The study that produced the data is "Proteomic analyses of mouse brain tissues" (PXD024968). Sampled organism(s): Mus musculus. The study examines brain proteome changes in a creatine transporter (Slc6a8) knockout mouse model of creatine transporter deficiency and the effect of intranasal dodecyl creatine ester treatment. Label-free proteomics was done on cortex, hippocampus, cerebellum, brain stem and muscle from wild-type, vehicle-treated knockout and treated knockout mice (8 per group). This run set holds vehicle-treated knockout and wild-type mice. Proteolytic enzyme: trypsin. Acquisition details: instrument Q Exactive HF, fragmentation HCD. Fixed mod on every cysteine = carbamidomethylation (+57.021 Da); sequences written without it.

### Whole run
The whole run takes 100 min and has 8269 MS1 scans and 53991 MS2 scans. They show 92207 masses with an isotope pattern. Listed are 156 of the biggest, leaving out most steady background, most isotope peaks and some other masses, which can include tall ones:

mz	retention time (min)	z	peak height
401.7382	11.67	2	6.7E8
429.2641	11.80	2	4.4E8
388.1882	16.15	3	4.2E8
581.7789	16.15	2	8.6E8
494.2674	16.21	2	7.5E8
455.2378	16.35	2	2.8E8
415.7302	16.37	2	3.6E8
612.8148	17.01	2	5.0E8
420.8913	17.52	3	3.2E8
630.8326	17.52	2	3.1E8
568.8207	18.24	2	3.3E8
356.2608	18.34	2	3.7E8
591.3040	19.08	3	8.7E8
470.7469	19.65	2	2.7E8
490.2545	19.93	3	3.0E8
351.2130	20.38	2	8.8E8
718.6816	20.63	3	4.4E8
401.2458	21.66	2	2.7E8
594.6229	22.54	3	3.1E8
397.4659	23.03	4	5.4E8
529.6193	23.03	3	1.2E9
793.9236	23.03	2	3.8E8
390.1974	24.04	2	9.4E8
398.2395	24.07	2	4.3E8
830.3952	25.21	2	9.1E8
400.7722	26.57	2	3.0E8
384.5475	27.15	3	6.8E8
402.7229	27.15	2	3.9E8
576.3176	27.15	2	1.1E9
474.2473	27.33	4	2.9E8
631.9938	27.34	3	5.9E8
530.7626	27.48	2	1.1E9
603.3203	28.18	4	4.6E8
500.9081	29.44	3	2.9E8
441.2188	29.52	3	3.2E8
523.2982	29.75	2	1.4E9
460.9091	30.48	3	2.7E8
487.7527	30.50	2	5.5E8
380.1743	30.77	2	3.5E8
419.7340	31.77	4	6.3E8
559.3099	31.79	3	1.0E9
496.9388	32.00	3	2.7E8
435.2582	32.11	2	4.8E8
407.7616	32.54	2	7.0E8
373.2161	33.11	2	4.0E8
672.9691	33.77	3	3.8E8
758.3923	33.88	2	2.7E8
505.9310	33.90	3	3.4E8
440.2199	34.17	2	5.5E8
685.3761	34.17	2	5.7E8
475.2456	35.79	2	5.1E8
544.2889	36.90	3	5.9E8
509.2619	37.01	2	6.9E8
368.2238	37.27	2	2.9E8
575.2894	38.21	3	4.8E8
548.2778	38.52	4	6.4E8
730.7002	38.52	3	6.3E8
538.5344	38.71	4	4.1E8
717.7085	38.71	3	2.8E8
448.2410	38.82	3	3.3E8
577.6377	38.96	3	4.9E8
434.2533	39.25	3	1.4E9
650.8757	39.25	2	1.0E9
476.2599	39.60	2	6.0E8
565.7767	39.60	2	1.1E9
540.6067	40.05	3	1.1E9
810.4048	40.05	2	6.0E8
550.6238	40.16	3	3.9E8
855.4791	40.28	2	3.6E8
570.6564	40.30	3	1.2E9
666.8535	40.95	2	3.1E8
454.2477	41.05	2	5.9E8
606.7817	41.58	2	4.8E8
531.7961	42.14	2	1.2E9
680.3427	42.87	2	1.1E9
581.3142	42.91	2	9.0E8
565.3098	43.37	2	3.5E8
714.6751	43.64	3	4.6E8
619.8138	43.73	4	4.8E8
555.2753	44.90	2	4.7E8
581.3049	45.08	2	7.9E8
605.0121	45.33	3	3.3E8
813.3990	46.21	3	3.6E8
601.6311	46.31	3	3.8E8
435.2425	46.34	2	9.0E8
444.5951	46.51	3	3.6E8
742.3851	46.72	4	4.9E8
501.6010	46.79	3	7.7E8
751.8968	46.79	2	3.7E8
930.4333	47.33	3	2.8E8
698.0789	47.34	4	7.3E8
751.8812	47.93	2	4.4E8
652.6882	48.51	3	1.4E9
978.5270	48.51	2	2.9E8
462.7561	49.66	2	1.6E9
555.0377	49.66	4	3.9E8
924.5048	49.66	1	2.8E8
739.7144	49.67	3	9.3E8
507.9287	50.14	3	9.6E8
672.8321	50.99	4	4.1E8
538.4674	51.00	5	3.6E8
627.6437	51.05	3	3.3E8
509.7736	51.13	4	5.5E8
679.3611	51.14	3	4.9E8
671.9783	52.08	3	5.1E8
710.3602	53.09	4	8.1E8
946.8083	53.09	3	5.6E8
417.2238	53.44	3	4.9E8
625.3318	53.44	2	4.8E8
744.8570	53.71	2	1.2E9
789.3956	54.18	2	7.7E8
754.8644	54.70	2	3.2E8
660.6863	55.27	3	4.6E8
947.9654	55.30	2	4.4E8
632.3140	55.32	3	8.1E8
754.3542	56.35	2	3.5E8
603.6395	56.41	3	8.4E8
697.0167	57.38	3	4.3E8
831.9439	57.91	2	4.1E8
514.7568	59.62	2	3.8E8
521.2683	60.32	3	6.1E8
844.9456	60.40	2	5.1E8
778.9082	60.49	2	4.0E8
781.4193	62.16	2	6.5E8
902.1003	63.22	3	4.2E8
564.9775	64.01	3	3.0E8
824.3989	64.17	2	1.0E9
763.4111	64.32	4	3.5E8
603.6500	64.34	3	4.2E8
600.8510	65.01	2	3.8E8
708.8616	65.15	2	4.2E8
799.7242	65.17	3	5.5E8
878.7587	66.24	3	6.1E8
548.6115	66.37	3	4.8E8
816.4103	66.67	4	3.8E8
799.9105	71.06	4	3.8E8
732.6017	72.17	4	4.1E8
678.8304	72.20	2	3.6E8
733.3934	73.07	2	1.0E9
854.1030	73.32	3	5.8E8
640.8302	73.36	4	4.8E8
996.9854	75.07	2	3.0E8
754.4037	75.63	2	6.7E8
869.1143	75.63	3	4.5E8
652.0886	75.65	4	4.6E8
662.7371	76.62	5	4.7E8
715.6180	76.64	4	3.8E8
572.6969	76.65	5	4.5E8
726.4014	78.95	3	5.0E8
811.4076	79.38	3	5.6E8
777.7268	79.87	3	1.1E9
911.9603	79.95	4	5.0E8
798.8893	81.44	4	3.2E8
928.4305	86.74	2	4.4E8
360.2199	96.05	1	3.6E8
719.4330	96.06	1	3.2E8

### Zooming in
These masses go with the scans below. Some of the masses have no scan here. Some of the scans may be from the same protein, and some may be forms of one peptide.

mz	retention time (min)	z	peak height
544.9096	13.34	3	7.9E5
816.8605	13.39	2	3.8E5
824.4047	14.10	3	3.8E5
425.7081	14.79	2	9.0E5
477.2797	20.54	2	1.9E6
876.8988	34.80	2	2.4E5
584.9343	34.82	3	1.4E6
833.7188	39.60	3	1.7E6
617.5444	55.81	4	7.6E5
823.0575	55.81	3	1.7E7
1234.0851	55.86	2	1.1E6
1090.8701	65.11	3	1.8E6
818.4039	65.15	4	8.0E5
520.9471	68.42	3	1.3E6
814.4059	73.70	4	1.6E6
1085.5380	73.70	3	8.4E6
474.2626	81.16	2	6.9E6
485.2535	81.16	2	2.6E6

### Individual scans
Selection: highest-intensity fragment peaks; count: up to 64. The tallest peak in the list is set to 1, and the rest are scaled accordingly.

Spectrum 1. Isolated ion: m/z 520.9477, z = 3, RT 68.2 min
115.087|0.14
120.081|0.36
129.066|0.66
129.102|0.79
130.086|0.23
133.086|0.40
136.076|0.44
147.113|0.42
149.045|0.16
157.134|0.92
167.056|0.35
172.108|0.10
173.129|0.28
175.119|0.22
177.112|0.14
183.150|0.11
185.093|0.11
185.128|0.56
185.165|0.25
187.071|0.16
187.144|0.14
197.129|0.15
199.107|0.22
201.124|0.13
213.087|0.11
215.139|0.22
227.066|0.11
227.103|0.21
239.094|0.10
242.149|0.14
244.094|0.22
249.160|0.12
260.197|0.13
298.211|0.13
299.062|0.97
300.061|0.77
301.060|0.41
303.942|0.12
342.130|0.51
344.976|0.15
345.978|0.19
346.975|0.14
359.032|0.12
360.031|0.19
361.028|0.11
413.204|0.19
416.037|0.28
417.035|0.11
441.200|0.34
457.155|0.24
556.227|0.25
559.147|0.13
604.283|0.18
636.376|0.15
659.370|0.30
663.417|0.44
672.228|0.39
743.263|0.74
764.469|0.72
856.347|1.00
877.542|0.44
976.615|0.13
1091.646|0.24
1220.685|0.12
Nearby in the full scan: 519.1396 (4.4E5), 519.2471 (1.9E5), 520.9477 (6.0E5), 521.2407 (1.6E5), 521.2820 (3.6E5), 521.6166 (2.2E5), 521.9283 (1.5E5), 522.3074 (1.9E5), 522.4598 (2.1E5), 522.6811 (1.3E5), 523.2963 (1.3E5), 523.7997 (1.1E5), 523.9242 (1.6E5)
Leading candidate: unknown

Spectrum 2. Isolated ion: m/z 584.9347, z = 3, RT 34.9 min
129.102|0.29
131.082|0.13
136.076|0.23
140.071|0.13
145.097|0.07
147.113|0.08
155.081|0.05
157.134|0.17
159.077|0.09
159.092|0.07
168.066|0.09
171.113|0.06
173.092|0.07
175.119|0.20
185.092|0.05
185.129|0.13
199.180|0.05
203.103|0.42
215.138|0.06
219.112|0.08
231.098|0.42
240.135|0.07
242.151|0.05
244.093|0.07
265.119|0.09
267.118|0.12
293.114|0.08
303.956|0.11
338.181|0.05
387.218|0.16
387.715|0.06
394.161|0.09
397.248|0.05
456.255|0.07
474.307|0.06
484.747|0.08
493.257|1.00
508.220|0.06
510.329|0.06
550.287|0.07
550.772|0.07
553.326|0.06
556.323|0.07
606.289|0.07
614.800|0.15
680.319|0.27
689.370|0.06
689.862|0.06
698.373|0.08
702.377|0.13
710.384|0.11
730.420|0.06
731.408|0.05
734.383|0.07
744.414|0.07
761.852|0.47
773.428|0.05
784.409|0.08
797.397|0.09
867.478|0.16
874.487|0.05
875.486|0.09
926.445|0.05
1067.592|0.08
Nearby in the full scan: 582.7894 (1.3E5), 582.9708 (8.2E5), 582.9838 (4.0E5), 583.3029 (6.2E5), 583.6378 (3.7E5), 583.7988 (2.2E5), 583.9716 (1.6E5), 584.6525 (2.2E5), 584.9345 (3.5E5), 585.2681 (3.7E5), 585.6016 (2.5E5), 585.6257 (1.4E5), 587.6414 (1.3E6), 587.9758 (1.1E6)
Leading candidate: TEYMQDPDEEALRR [0.99]
Identified fragments:
129.102|0.29 "unknown"
131.082|0.13 "unknown"
136.076|0.23 "imm Y"
140.071|0.13 "unknown"
145.097|0.07 "unknown"
147.113|0.08 "unknown"
155.081|0.05 "unknown"
157.134|0.17 "internal AL-CO"
159.077|0.09 "unknown"
159.092|0.07 "unknown"
168.066|0.09 "unknown"
171.113|0.06 "unknown"
173.092|0.07 "unknown"
175.119|0.20 "y1"
185.092|0.05 "unknown"
185.129|0.13 "internal AL"
199.180|0.05 "unknown"
203.103|0.42 "a2"
215.138|0.06 "unknown"
219.112|0.08 "unknown"
231.098|0.42 "b2"
240.135|0.07 "unknown"
242.151|0.05 "unknown"
244.093|0.07 "internal QD"
265.119|0.09 "internal EY-CO"
267.118|0.12 "unknown"
293.114|0.08 "internal EY"
303.956|0.11 "unknown"
338.181|0.05 "unknown"
387.218|0.16 "y6++"
387.715|0.06 "unknown"
394.161|0.09 "b3"
397.248|0.05 "unknown"
456.255|0.07 "unknown"
474.307|0.06 "unknown"
484.747|0.08 "y8-NH3++"
493.257|1.00 "y8++"
508.220|0.06 "unknown"
510.329|0.06 "unknown"
550.287|0.07 "unknown"
550.772|0.07 "y9++"
553.326|0.06 "unknown"
556.323|0.07 "unknown"
606.289|0.07 "y10-NH3++"
614.800|0.15 "y10++"
680.319|0.27 "y11++"
689.370|0.06 "unknown"
689.862|0.06 "unknown"
698.373|0.08 "unknown"
702.377|0.13 "unknown"
710.384|0.11 "unknown"
730.420|0.06 "unknown"
731.408|0.05 "unknown"
734.383|0.07 "unknown"
744.414|0.07 "unknown"
761.852|0.47 "y12++"
773.428|0.05 "y6"
784.409|0.08 "unknown"
797.397|0.09 "unknown"
867.478|0.16 "unknown"
874.487|0.05 "unknown"
875.486|0.09 "unknown"
926.445|0.05 "unknown"
1067.592|0.08 "unknown"

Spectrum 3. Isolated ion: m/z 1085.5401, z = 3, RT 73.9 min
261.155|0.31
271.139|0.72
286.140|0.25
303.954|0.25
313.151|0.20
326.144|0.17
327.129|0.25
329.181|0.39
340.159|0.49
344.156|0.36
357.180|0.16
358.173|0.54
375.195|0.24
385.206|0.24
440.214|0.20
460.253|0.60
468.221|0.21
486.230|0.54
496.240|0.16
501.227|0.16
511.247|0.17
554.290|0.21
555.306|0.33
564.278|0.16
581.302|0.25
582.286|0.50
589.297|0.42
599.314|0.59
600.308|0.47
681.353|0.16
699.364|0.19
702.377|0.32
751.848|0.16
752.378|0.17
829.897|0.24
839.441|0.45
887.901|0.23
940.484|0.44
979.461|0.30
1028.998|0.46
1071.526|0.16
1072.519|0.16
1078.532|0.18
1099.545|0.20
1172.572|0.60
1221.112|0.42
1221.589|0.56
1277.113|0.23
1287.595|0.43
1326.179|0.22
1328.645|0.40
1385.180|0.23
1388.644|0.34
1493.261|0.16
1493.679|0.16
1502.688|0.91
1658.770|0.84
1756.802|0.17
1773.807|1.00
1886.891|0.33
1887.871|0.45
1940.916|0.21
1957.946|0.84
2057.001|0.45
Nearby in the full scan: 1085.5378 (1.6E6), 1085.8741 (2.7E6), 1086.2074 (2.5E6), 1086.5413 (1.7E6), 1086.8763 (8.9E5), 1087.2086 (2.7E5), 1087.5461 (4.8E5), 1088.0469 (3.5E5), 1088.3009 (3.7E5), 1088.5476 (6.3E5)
Leading candidate: AAQSQLSQGDLVVAIDGVNTDTMTHLEAQNK [0.99]
Identified fragments:
261.155|0.31 "y2"
271.139|0.72 "b3"
286.140|0.25 "y5-H2O++"
303.954|0.25 "unknown"
313.151|0.20 "unknown"
326.144|0.17 "internal QSQ-H2O"
327.129|0.25 "unknown"
329.181|0.39 "internal SQL"
340.159|0.49 "b4-H2O"
344.156|0.36 "internal QSQ"
357.180|0.16 "unknown"
358.173|0.54 "b4"
375.195|0.24 "unknown"
385.206|0.24 "internal GDLV"
440.214|0.20 "unknown"
460.253|0.60 "y4"
468.221|0.21 "b5-H2O"
486.230|0.54 "b5"
496.240|0.16 "unknown"
501.227|0.16 "unknown"
511.247|0.17 "unknown"
554.290|0.21 "unknown"
555.306|0.33 "unknown"
564.278|0.16 "unknown"
581.302|0.25 "b6-H2O"
582.286|0.50 "b6-NH3"
589.297|0.42 "y5"
599.314|0.59 "b6"
600.308|0.47 "unknown"
681.353|0.16 "unknown"
699.364|0.19 "unknown"
702.377|0.32 "y6"
751.848|0.16 "y13++"
752.378|0.17 "unknown"
829.897|0.24 "y15++"
839.441|0.45 "y7"
887.901|0.23 "unknown"
940.484|0.44 "y8"
979.461|0.30 "y18++"
1028.998|0.46 "y19++"
1071.526|0.16 "y9"
1072.519|0.16 "unknown"
1078.532|0.18 "y20++"
1099.545|0.20 "b11"
1172.572|0.60 "y10"
1221.112|0.42 "y23++"
1221.589|0.56 "unknown"
1277.113|0.23 "b25++"
1287.595|0.43 "y11"
1326.179|0.22 "unknown"
1328.645|0.40 "y25++"
1385.180|0.23 "y26++"
1388.644|0.34 "y12"
1493.261|0.16 "unknown"
1493.679|0.16 "unknown"
1502.688|0.91 "y13"
1658.770|0.84 "y15"
1756.802|0.17 "y16-NH3"
1773.807|1.00 "y16"
1886.891|0.33 "y17"
1887.871|0.45 "unknown"
1940.916|0.21 "y18-NH3"
1957.946|0.84 "y18"
2057.001|0.45 "y19"

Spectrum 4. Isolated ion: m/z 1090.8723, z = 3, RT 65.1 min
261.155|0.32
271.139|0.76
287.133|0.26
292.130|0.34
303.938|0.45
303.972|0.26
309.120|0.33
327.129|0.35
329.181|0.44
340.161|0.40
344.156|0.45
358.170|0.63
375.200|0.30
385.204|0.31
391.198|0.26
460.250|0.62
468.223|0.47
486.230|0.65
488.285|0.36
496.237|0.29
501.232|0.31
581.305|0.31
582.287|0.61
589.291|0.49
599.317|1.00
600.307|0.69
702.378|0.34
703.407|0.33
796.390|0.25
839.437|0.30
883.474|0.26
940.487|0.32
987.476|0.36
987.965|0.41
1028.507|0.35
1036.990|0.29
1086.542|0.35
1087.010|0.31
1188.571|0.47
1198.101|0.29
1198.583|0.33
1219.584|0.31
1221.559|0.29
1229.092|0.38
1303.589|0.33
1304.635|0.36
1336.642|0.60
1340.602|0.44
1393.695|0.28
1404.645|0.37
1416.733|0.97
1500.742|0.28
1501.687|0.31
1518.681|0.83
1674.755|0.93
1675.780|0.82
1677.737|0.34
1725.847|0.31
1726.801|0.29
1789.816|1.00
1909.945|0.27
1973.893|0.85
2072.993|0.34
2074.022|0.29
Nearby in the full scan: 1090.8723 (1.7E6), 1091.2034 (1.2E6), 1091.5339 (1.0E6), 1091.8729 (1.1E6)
Against scan 3, this peptide measures about 16.00 Da heavier. Recurring here: that scan's b5, b6, y2, y4, y5, y6, y7 and y8. Moved by the same mass: that scan's y10 to 1188.571, y11 to 1303.589, y12 to 1404.645, y13 to 1518.681, y15 to 1674.755.
Leading candidate: AAQSQLSQGDLVVAIDGVNTDTM[Oxidation]THLEAQNK [0.99]
Identified fragments:
261.155|0.32 "y2"
271.139|0.76 "b3"
287.133|0.26 "internal AQS"
292.130|0.34 "unknown"
303.938|0.45 "unknown"
303.972|0.26 "unknown"
309.120|0.33 "unknown"
327.129|0.35 "unknown"
329.181|0.44 "internal SQL"
340.161|0.40 "b4-H2O"
344.156|0.45 "internal QSQ"
358.170|0.63 "b4"
375.200|0.30 "unknown"
385.204|0.31 "unknown"
391.198|0.26 "unknown"
460.250|0.62 "y4"
468.223|0.47 "b5-H2O"
486.230|0.65 "b5"
488.285|0.36 "unknown"
496.237|0.29 "unknown"
501.232|0.31 "unknown"
581.305|0.31 "b6-H2O"
582.287|0.61 "b6-NH3"
589.291|0.49 "y5"
599.317|1.00 "b6"
600.307|0.69 "unknown"
702.378|0.34 "y6"
703.407|0.33 "unknown"
796.390|0.25 "b8-H2O"
839.437|0.30 "y7"
883.474|0.26 "unknown"
940.487|0.32 "y8"
987.476|0.36 "y18++"
987.965|0.41 "unknown"
1028.507|0.35 "unknown"
1036.990|0.29 "y19++"
1086.542|0.35 "y20++"
1087.010|0.31 "unknown"
1188.571|0.47 "y10"
1198.101|0.29 "unknown"
1198.583|0.33 "b12"
1219.584|0.31 "unknown"
1221.559|0.29 "unknown"
1229.092|0.38 "y23++"
1303.589|0.33 "y11"
1304.635|0.36 "y25-CH4SO++"
1336.642|0.60 "y25++"
1340.602|0.44 "unknown"
1393.695|0.28 "unknown"
1404.645|0.37 "y12"
1416.733|0.97 "unknown"
1500.742|0.28 "y28++"
1501.687|0.31 "y13-NH3"
1518.681|0.83 "y13"
1674.755|0.93 "y15"
1675.780|0.82 "unknown"
1677.737|0.34 "unknown"
1725.847|0.31 "unknown"
1726.801|0.29 "unknown"
1789.816|1.00 "y16"
1909.945|0.27 "unknown"
1973.893|0.85 "y18"
2072.993|0.34 "y19"
2074.022|0.29 "unknown"

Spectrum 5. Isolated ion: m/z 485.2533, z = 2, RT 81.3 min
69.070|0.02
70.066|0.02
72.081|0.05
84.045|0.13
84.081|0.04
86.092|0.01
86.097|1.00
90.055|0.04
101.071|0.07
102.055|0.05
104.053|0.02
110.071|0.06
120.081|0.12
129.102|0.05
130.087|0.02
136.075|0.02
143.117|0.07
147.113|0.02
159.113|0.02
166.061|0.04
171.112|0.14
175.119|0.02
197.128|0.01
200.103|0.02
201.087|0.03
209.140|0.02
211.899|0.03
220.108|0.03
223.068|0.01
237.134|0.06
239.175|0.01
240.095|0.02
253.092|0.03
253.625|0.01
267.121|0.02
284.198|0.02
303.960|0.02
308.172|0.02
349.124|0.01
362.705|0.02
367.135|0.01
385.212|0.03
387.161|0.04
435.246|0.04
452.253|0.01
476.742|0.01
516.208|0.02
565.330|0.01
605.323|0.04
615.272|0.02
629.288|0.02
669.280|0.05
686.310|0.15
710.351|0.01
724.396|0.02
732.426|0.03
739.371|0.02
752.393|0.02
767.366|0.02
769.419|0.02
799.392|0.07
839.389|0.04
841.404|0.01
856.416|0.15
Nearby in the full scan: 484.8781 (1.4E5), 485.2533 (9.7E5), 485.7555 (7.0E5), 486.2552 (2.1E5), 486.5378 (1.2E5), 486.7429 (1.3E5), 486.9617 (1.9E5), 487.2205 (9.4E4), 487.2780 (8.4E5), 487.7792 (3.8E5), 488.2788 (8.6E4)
Leading candidate: LGLGLEFQA with a sodium ion in place of a proton (+21.982 Da) (unlocalised) [0.90]
Identified fragments:
69.070|0.02 "unknown"
70.066|0.02 "unknown"
72.081|0.05 "unknown"
84.045|0.13 "imm Q-NH3"
84.081|0.04 "unknown"
86.092|0.01 "unknown"
86.097|1.00 "imm L/I"
90.055|0.04 "y1"
101.071|0.07 "imm Q"
102.055|0.05 "unknown"
104.053|0.02 "unknown"
110.071|0.06 "unknown"
120.081|0.12 "imm F"
129.102|0.05 "unknown"
130.087|0.02 "unknown"
136.075|0.02 "unknown"
143.117|0.07 "a2"
147.113|0.02 "unknown"
159.113|0.02 "unknown"
166.061|0.04 "unknown"
171.112|0.14 "b2"
175.119|0.02 "unknown"
197.128|0.01 "unknown"
200.103|0.02 "y2-H2O"
201.087|0.03 "y2-NH3"
209.140|0.02 "unknown"
211.899|0.03 "unknown"
220.108|0.03 "unknown"
223.068|0.01 "unknown"
237.134|0.06 "unknown"
239.175|0.01 "unknown"
240.095|0.02 "unknown"
253.092|0.03 "unknown"
253.625|0.01 "unknown"
267.121|0.02 "unknown"
284.198|0.02 "b3"
303.960|0.02 "unknown"
308.172|0.02 "unknown"
349.124|0.01 "unknown"
362.705|0.02 "unknown"
367.135|0.01 "unknown"
385.212|0.03 "unknown"
387.161|0.04 "unknown"
435.246|0.04 "unknown"
452.253|0.01 "unknown"
476.742|0.01 "p-NH3++"
516.208|0.02 "y4"
565.330|0.01 "unknown"
605.323|0.04 "b6"
615.272|0.02 "unknown"
629.288|0.02 "y5"
669.280|0.05 "y6-NH3"
686.310|0.15 "y6"
710.351|0.01 "unknown"
724.396|0.02 "a7"
732.426|0.03 "unknown"
739.371|0.02 "unknown"
752.393|0.02 "b7"
767.366|0.02 "unknown"
769.419|0.02 "unknown"
799.392|0.07 "y7"
839.389|0.04 "y8-NH3"
841.404|0.01 "unknown"
856.416|0.15 "y8"

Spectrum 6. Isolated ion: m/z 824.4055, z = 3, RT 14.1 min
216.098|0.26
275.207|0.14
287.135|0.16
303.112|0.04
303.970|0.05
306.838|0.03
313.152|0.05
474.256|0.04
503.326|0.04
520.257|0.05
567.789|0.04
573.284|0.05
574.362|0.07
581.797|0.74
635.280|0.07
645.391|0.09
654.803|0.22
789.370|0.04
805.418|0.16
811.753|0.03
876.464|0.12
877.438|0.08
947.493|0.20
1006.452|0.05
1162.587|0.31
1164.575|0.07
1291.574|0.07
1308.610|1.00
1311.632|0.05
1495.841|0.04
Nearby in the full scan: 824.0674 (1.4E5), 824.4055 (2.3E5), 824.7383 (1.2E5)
Leading candidate: PM[Oxidation]LVCSSAVGSWSYSQQRRQK [0.35]; or none of these [0.65]
Identified fragments:
216.098|0.26 "unknown"
275.207|0.14 "unknown"
287.135|0.16 "unknown"
303.112|0.04 "unknown"
303.970|0.05 "unknown"
306.838|0.03 "unknown"
313.152|0.05 "unknown"
474.256|0.04 "unknown"
503.326|0.04 "unknown"
520.257|0.05 "unknown"
567.789|0.04 "unknown"
573.284|0.05 "unknown"
574.362|0.07 "unknown"
581.797|0.74 "y9-H2O++"
635.280|0.07 "unknown"
645.391|0.09 "unknown"
654.803|0.22 "unknown"
789.370|0.04 "unknown"
805.418|0.16 "y13++"
811.753|0.03 "unknown"
876.464|0.12 "unknown"
877.438|0.08 "unknown"
947.493|0.20 "unknown"
1006.452|0.05 "unknown"
1162.587|0.31 "y9-H2O"
1164.575|0.07 "unknown"
1291.574|0.07 "b12"
1308.610|1.00 "unknown"
1311.632|0.05 "unknown"
1495.841|0.04 "unknown"

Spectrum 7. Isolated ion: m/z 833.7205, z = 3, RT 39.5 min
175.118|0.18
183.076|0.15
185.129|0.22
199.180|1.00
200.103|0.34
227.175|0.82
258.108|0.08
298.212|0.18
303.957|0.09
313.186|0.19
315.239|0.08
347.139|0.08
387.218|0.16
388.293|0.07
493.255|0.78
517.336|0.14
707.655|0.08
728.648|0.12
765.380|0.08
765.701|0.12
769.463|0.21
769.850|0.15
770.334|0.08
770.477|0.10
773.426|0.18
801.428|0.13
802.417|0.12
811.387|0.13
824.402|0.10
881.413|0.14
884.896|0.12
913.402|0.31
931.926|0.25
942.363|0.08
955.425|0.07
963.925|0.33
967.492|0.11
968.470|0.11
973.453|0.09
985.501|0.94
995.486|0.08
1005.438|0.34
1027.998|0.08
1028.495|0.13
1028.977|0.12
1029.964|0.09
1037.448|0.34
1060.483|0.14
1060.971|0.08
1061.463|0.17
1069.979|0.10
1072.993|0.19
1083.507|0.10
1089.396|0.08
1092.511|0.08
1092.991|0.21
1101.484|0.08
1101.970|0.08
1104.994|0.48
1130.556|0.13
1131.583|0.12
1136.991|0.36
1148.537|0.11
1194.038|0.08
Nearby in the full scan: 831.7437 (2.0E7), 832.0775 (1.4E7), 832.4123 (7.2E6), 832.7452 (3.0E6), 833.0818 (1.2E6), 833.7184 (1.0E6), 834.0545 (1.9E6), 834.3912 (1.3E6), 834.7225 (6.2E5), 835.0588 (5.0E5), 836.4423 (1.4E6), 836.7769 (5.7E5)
Compared with scan 2, the neutral mass is about 746.36 Da heavier. Recurring here: that scan's y1, y6, y6++ and y8++.
Leading candidate: ILAQM[Oxidation]TGTEYM[Oxidation]QDPDEEALRR [0.99]
Identified fragments:
175.118|0.18 "y1"
183.076|0.15 "unknown"
185.129|0.22 "internal LA"
199.180|1.00 "a2"
200.103|0.34 "internal AQ"
227.175|0.82 "b2"
258.108|0.08 "unknown"
298.212|0.18 "b3"
303.957|0.09 "unknown"
313.186|0.19 "internal LAQ"
315.239|0.08 "unknown"
347.139|0.08 "internal AQM[Oxidation]"
387.218|0.16 "y6++"
388.293|0.07 "unknown"
493.255|0.78 "y8++"
517.336|0.14 "unknown"
707.655|0.08 "unknown"
728.648|0.12 "unknown"
765.380|0.08 "unknown"
765.701|0.12 "unknown"
769.463|0.21 "unknown"
769.850|0.15 "y12++"
770.334|0.08 "unknown"
770.477|0.10 "unknown"
773.426|0.18 "y6"
801.428|0.13 "unknown"
802.417|0.12 "unknown"
811.387|0.13 "unknown"
824.402|0.10 "unknown"
881.413|0.14 "unknown"
884.896|0.12 "y14++"
913.402|0.31 "y15++"
931.926|0.25 "y16-CH4SO++"
942.363|0.08 "unknown"
955.425|0.07 "y16-NH3++"
963.925|0.33 "y16++"
967.492|0.11 "y8-H2O"
968.470|0.11 "y8-NH3"
973.453|0.09 "unknown"
985.501|0.94 "y8"
995.486|0.08 "unknown"
1005.438|0.34 "unknown"
1027.998|0.08 "unknown"
1028.495|0.13 "unknown"
1028.977|0.12 "unknown"
1029.964|0.09 "unknown"
1037.448|0.34 "y17++"
1060.483|0.14 "unknown"
1060.971|0.08 "unknown"
1061.463|0.17 "unknown"
1069.979|0.10 "unknown"
1072.993|0.19 "unknown"
1083.507|0.10 "y9-NH3"
1089.396|0.08 "unknown"
1092.511|0.08 "unknown"
1092.991|0.21 "unknown"
1101.484|0.08 "y18++"
1101.970|0.08 "unknown"
1104.994|0.48 "y19-CH4SO++"
1130.556|0.13 "unknown"
1131.583|0.12 "unknown"
1136.991|0.36 "y19++"
1148.537|0.11 "unknown"
1194.038|0.08 "unknown"

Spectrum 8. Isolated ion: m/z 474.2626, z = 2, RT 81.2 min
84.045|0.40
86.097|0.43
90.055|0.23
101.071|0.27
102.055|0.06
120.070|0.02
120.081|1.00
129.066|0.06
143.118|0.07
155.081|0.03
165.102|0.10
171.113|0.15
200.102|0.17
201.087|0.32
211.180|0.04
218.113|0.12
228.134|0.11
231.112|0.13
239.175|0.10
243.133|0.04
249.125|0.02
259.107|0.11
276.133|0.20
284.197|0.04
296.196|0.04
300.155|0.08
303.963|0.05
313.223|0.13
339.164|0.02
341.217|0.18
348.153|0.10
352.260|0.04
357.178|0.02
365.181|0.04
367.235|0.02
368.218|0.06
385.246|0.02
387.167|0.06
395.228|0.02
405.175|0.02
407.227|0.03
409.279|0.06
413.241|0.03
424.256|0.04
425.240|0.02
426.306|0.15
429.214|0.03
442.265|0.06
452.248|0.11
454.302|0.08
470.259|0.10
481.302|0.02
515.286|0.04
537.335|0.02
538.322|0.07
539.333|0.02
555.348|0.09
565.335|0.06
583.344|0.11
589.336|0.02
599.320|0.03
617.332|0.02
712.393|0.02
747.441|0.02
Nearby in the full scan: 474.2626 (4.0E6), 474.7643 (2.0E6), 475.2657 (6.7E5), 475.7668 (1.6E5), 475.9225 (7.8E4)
Relative to scan 5, this peptide measures about 21.98 Da lighter. Recurring here: that scan's b2, b3 and y1. Shifted by that mass: that scan's b6 to 583.344.
Leading candidate: LGLGLEFQA [0.99]
Identified fragments:
84.045|0.40 "imm E-H2O"
86.097|0.43 "imm L/I"
90.055|0.23 "y1"
101.071|0.27 "imm Q"
102.055|0.06 "imm E"
120.070|0.02 "unknown"
120.081|1.00 "imm F"
129.066|0.06 "unknown"
143.118|0.07 "a2"
155.081|0.03 "unknown"
165.102|0.10 "unknown"
171.113|0.15 "b2"
200.102|0.17 "y2-H2O"
201.087|0.32 "y2-NH3"
211.180|0.04 "unknown"
218.113|0.12 "y2"
228.134|0.11 "internal GLG"
231.112|0.13 "unknown"
239.175|0.10 "unknown"
243.133|0.04 "internal LE"
249.125|0.02 "unknown"
259.107|0.11 "unknown"
276.133|0.20 "internal FQ"
284.197|0.04 "b3"
296.196|0.04 "unknown"
300.155|0.08 "internal GLE"
303.963|0.05 "unknown"
313.223|0.13 "a4"
339.164|0.02 "unknown"
341.217|0.18 "b4"
348.153|0.10 "y3-NH3"
352.260|0.04 "unknown"
357.178|0.02 "unknown"
365.181|0.04 "y3"
367.235|0.02 "unknown"
368.218|0.06 "unknown"
385.246|0.02 "unknown"
387.167|0.06 "internal EFQ-H2O"
395.228|0.02 "unknown"
405.175|0.02 "internal EFQ"
407.227|0.03 "unknown"
409.279|0.06 "unknown"
413.241|0.03 "internal LGLE"
424.256|0.04 "unknown"
425.240|0.02 "unknown"
426.306|0.15 "a5"
429.214|0.03 "unknown"
442.265|0.06 "unknown"
452.248|0.11 "unknown"
454.302|0.08 "b5"
470.259|0.10 "unknown"
481.302|0.02 "unknown"
515.286|0.04 "unknown"
537.335|0.02 "unknown"
538.322|0.07 "unknown"
539.333|0.02 "unknown"
555.348|0.09 "a6"
565.335|0.06 "b6-H2O"
583.344|0.11 "b6"
589.336|0.02 "unknown"
599.320|0.03 "unknown"
617.332|0.02 "unknown"
712.393|0.02 "unknown"
747.441|0.02 "unknown"

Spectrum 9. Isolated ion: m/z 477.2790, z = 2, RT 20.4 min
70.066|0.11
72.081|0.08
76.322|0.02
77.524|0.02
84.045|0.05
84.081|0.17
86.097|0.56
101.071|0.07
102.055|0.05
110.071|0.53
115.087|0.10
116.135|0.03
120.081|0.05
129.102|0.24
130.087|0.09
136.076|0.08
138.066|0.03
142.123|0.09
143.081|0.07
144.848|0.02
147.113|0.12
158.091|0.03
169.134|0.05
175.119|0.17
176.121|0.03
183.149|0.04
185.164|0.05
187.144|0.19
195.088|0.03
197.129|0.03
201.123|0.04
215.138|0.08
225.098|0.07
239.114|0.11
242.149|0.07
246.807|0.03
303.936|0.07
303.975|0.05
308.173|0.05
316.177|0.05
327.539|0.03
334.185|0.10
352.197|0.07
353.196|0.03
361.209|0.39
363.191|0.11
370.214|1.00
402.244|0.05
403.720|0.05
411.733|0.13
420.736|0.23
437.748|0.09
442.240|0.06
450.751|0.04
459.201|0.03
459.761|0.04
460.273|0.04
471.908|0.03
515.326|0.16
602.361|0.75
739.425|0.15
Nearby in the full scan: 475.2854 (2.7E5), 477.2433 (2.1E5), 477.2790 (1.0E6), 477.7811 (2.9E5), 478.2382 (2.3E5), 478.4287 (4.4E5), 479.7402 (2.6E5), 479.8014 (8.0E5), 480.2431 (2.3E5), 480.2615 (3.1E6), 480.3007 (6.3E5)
Leading candidate: LTHSLNIR [0.90]
Identified fragments:
70.066|0.11 "unknown"
72.081|0.08 "unknown"
76.322|0.02 "unknown"
77.524|0.02 "unknown"
84.045|0.05 "unknown"
84.081|0.17 "unknown"
86.097|0.56 "imm L/I"
101.071|0.07 "unknown"
102.055|0.05 "unknown"
110.071|0.53 "imm H"
115.087|0.10 "unknown"
116.135|0.03 "unknown"
120.081|0.05 "unknown"
129.102|0.24 "unknown"
130.087|0.09 "unknown"
136.076|0.08 "unknown"
138.066|0.03 "unknown"
142.123|0.09 "unknown"
143.081|0.07 "unknown"
144.848|0.02 "unknown"
147.113|0.12 "unknown"
158.091|0.03 "y1-NH3"
169.134|0.05 "unknown"
175.119|0.17 "y1"
176.121|0.03 "y1 M+1"
183.149|0.04 "unknown"
185.164|0.05 "unknown"
187.144|0.19 "a2"
195.088|0.03 "unknown"
197.129|0.03 "b2-H2O"
201.123|0.04 "internal SL"
215.138|0.08 "b2"
225.098|0.07 "internal HS"
239.114|0.11 "internal TH"
242.149|0.07 "unknown"
246.807|0.03 "unknown"
303.936|0.07 "unknown"
303.975|0.05 "unknown"
308.173|0.05 "unknown"
316.177|0.05 "unknown"
327.539|0.03 "unknown"
334.185|0.10 "b3-H2O"
352.197|0.07 "b3"
353.196|0.03 "unknown"
361.209|0.39 "y6-H2O++"
363.191|0.11 "unknown"
370.214|1.00 "y6++"
402.244|0.05 "y3"
403.720|0.05 "unknown"
411.733|0.13 "y7-H2O++"
420.736|0.23 "y7++"
437.748|0.09 "unknown"
442.240|0.06 "unknown"
450.751|0.04 "unknown"
459.201|0.03 "unknown"
459.761|0.04 "unknown"
460.273|0.04 "unknown"
471.908|0.03 "unknown"
515.326|0.16 "y4"
602.361|0.75 "y5"
739.425|0.15 "y6"

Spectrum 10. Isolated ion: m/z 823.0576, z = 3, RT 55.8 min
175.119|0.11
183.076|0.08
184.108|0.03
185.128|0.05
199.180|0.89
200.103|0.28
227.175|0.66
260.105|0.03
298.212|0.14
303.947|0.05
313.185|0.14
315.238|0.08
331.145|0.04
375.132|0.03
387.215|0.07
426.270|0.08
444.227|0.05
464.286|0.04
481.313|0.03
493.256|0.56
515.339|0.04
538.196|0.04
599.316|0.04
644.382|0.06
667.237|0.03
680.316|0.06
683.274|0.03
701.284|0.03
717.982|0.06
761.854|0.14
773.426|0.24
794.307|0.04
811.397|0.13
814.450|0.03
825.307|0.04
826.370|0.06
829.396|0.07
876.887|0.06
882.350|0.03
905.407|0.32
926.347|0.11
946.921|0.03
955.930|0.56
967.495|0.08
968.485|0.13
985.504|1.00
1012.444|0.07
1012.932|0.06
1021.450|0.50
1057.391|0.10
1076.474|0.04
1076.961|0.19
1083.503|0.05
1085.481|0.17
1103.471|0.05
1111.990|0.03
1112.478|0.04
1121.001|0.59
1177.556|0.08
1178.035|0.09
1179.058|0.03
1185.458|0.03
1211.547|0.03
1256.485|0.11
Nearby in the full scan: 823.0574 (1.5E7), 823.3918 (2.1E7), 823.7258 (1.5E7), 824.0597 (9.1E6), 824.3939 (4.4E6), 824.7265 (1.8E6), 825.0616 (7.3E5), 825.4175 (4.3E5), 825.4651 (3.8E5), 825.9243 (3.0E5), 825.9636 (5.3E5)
Relative to scan 7, this peptide measures about 31.99 Da lighter. Shared peaks include that scan's b2, b3, y1, y6, y6++, y8 and y8++. Moved by the same mass, divided by the ion's charge: that scan's y17++ to 1021.450, y18++ to 1085.481, y19++ to 1121.001.
Leading candidate: ILAQMTGTEYMQDPDEEALRR [0.99]
Identified fragments:
175.119|0.11 "y1"
183.076|0.08 "unknown"
184.108|0.03 "unknown"
185.128|0.05 "internal LA"
199.180|0.89 "a2"
200.103|0.28 "internal AQ"
227.175|0.66 "b2"
260.105|0.03 "internal QM"
298.212|0.14 "b3"
303.947|0.05 "unknown"
313.185|0.14 "internal LAQ"
315.238|0.08 "unknown"
331.145|0.04 "internal AQM"
375.132|0.03 "internal MQD"
387.215|0.07 "y6++"
426.270|0.08 "b4"
444.227|0.05 "internal LAQM"
464.286|0.04 "unknown"
481.313|0.03 "unknown"
493.256|0.56 "y8++"
515.339|0.04 "y4"
538.196|0.04 "internal YMQD"
599.316|0.04 "unknown"
644.382|0.06 "y5"
667.237|0.03 "unknown"
680.316|0.06 "y11++"
683.274|0.03 "unknown"
701.284|0.03 "unknown"
717.982|0.06 "unknown"
761.854|0.14 "y12++"
773.426|0.24 "y6"
794.307|0.04 "unknown"
811.397|0.13 "unknown"
814.450|0.03 "unknown"
825.307|0.04 "unknown"
826.370|0.06 "y13++"
829.396|0.07 "unknown"
876.887|0.06 "y14++"
882.350|0.03 "unknown"
905.407|0.32 "y15++"
926.347|0.11 "unknown"
946.921|0.03 "y16-H2O++"
955.930|0.56 "y16++"
967.495|0.08 "y8-H2O"
968.485|0.13 "y8-NH3"
985.504|1.00 "y8"
1012.444|0.07 "y17-H2O++"
1012.932|0.06 "y17-NH3++"
1021.450|0.50 "y17++"
1057.391|0.10 "unknown"
1076.474|0.04 "y18-H2O++"
1076.961|0.19 "y18-NH3++"
1083.503|0.05 "y9-NH3"
1085.481|0.17 "y18++"
1103.471|0.05 "unknown"
1111.990|0.03 "y19-H2O++"
1112.478|0.04 "y19-NH3++"
1121.001|0.59 "y19++"
1177.556|0.08 "unknown"
1178.035|0.09 "unknown"
1179.058|0.03 "unknown"
1185.458|0.03 "unknown"
1211.547|0.03 "unknown"
1256.485|0.11 "unknown"

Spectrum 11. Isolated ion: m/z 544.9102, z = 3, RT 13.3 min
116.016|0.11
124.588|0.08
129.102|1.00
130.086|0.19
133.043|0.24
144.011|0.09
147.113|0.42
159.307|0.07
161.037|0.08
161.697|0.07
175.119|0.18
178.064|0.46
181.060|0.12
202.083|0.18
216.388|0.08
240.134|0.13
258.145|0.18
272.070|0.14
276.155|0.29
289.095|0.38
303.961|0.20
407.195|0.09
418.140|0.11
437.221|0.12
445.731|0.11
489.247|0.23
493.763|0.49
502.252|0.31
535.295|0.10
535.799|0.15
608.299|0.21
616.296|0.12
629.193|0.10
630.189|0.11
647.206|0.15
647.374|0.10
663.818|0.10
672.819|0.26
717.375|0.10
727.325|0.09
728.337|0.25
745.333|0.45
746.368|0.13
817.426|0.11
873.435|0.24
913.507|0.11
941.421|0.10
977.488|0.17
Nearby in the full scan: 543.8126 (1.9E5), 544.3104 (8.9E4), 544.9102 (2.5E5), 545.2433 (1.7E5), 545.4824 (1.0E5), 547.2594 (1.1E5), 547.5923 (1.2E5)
Leading candidate: CQEGGDIKENPEEK [0.99]
Identified fragments:
116.016|0.11 "unknown"
124.588|0.08 "unknown"
129.102|1.00 "y1-H2O"
130.086|0.19 "y1-NH3"
133.043|0.24 "a1"
144.011|0.09 "unknown"
147.113|0.42 "y1"
159.307|0.07 "unknown"
161.037|0.08 "unknown"
161.697|0.07 "unknown"
175.119|0.18 "unknown"
178.064|0.46 "unknown"
181.060|0.12 "unknown"
202.083|0.18 "unknown"
216.388|0.08 "unknown"
240.134|0.13 "unknown"
258.145|0.18 "y2-H2O"
272.070|0.14 "b2-NH3"
276.155|0.29 "y2"
289.095|0.38 "b2"
303.961|0.20 "unknown"
407.195|0.09 "unknown"
418.140|0.11 "b3"
437.221|0.12 "y7++"
445.731|0.11 "unknown"
489.247|0.23 "unknown"
493.763|0.49 "y8++"
502.252|0.31 "y4"
535.295|0.10 "unknown"
535.799|0.15 "unknown"
608.299|0.21 "y11++"
616.296|0.12 "y5"
629.193|0.10 "unknown"
630.189|0.11 "b6-NH3"
647.206|0.15 "b6"
647.374|0.10 "unknown"
663.818|0.10 "y12-H2O++"
672.819|0.26 "y12++"
717.375|0.10 "unknown"
727.325|0.09 "y6-H2O"
728.337|0.25 "y13-NH3++"
745.333|0.45 "y6"
746.368|0.13 "unknown"
817.426|0.11 "unknown"
873.435|0.24 "y7"
913.507|0.11 "unknown"
941.421|0.10 "unknown"
977.488|0.17 "unknown"

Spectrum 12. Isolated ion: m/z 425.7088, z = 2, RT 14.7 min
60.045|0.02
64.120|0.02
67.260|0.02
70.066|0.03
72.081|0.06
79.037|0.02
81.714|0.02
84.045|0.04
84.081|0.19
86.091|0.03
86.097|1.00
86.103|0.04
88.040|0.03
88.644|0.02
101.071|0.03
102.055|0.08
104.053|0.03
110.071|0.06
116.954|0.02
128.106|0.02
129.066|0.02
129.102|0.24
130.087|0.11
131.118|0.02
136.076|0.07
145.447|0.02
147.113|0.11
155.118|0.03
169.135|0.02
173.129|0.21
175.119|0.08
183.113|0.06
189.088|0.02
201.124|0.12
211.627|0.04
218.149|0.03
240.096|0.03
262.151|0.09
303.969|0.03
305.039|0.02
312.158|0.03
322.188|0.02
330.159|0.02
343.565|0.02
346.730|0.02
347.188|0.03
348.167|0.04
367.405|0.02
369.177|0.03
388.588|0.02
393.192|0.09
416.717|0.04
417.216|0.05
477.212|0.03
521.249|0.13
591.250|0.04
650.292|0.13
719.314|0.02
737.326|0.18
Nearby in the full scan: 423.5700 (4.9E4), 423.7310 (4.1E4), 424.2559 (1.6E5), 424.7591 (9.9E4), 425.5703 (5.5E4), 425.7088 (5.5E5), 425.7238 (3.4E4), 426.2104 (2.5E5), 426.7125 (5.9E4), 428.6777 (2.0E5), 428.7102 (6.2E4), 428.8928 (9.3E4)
Leading candidate: LSEQMSR [0.99]
Identified fragments:
60.045|0.02 "imm S"
64.120|0.02 "unknown"
67.260|0.02 "unknown"
70.066|0.03 "unknown"
72.081|0.06 "unknown"
79.037|0.02 "unknown"
81.714|0.02 "unknown"
84.045|0.04 "imm E-H2O"
84.081|0.19 "unknown"
86.091|0.03 "unknown"
86.097|1.00 "imm L/I"
86.103|0.04 "unknown"
88.040|0.03 "unknown"
88.644|0.02 "unknown"
101.071|0.03 "imm Q"
102.055|0.08 "imm E"
104.053|0.03 "imm M"
110.071|0.06 "unknown"
116.954|0.02 "unknown"
128.106|0.02 "unknown"
129.066|0.02 "unknown"
129.102|0.24 "unknown"
130.087|0.11 "unknown"
131.118|0.02 "unknown"
136.076|0.07 "unknown"
145.447|0.02 "unknown"
147.113|0.11 "unknown"
155.118|0.03 "unknown"
169.135|0.02 "unknown"
173.129|0.21 "a2"
175.119|0.08 "y1"
183.113|0.06 "b2-H2O"
189.088|0.02 "unknown"
201.124|0.12 "b2"
211.627|0.04 "unknown"
218.149|0.03 "unknown"
240.096|0.03 "unknown"
262.151|0.09 "y2"
303.969|0.03 "unknown"
305.039|0.02 "unknown"
312.158|0.03 "b3-H2O"
322.188|0.02 "unknown"
330.159|0.02 "unknown"
343.565|0.02 "unknown"
346.730|0.02 "unknown"
347.188|0.03 "unknown"
348.167|0.04 "unknown"
367.405|0.02 "unknown"
369.177|0.03 "unknown"
388.588|0.02 "unknown"
393.192|0.09 "y3"
416.717|0.04 "unknown"
417.216|0.05 "unknown"
477.212|0.03 "unknown"
521.249|0.13 "y4"
591.250|0.04 "unknown"
650.292|0.13 "y5"
719.314|0.02 "y6-H2O"
737.326|0.18 "y6"

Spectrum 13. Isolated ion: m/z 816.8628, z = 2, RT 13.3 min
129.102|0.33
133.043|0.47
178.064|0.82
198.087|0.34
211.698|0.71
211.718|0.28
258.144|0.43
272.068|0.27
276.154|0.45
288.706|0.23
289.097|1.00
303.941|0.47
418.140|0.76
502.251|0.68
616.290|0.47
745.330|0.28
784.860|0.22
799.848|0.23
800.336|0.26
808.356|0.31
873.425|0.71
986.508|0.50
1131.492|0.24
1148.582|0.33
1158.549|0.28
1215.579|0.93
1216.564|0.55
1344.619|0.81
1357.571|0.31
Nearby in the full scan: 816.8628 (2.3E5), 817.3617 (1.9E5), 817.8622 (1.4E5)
Same neutral mass as scan 11, at another charge and at about the same time. Recurring here: that scan's b2, b3, y2, y4, y5, y6 and y7.
Leading candidate: CQEGGDIKENPEEK [0.99]
Identified fragments:
129.102|0.33 "y1-H2O"
133.043|0.47 "a1"
178.064|0.82 "unknown"
198.087|0.34 "unknown"
211.698|0.71 "unknown"
211.718|0.28 "unknown"
258.144|0.43 "y2-H2O"
272.068|0.27 "b2-NH3"
276.154|0.45 "y2"
288.706|0.23 "unknown"
289.097|1.00 "b2"
303.941|0.47 "unknown"
418.140|0.76 "b3"
502.251|0.68 "y4"
616.290|0.47 "y5"
745.330|0.28 "y6"
784.860|0.22 "unknown"
799.848|0.23 "unknown"
800.336|0.26 "unknown"
808.356|0.31 "p-NH3++"
873.425|0.71 "y7"
986.508|0.50 "y8"
1131.492|0.24 "unknown"
1148.582|0.33 "unknown"
1158.549|0.28 "y10"
1215.579|0.93 "y11"
1216.564|0.55 "unknown"
1344.619|0.81 "y12"
1357.571|0.31 "b12"

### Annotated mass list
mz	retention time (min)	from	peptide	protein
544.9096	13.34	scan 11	CQEGGDIKENPEEK	Jph1
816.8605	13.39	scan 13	CQEGGDIKENPEEK	Jph1
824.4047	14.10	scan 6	PM[Oxidation]LVCSSAVGSWSYSQQRRQK (only a guess)	-
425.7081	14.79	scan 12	LSEQMSR	Hhatl
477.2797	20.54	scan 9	LTHSLNIR	Ttn
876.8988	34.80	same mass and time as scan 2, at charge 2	TEYMQDPDEEALRR	Ldb3
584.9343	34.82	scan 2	TEYMQDPDEEALRR	Ldb3
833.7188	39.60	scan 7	ILAQM[Oxidation]TGTEYM[Oxidation]QDPDEEALRR	Ldb3
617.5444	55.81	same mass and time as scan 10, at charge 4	ILAQMTGTEYMQDPDEEALRR	Ldb3
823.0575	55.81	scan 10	ILAQMTGTEYMQDPDEEALRR	Ldb3
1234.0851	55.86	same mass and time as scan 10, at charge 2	ILAQMTGTEYMQDPDEEALRR	Ldb3
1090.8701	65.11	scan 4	AAQSQLSQGDLVVAIDGVNTDTM[Oxidation]THLEAQNK	Ldb3
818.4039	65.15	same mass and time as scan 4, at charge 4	AAQSQLSQGDLVVAIDGVNTDTM[Oxidation]THLEAQNK	Ldb3
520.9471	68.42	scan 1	no label	-
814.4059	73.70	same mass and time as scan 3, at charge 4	AAQSQLSQGDLVVAIDGVNTDTMTHLEAQNK	Ldb3
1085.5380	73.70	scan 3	AAQSQLSQGDLVVAIDGVNTDTMTHLEAQNK	Ldb3
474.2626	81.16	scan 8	LGLGLEFQA	Vdac1
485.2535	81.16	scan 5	LGLGLEFQA with a sodium ion in place of a proton (+21.982 Da); the site is not settled	Vdac1

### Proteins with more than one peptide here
- Scans 2, 3, 4, 7 and 10: 3 peptides of LIM domain-binding protein 3 (Ldb3, Q9JKS4). These scans cover residues 38-68 and 274-294 of its 723 residues.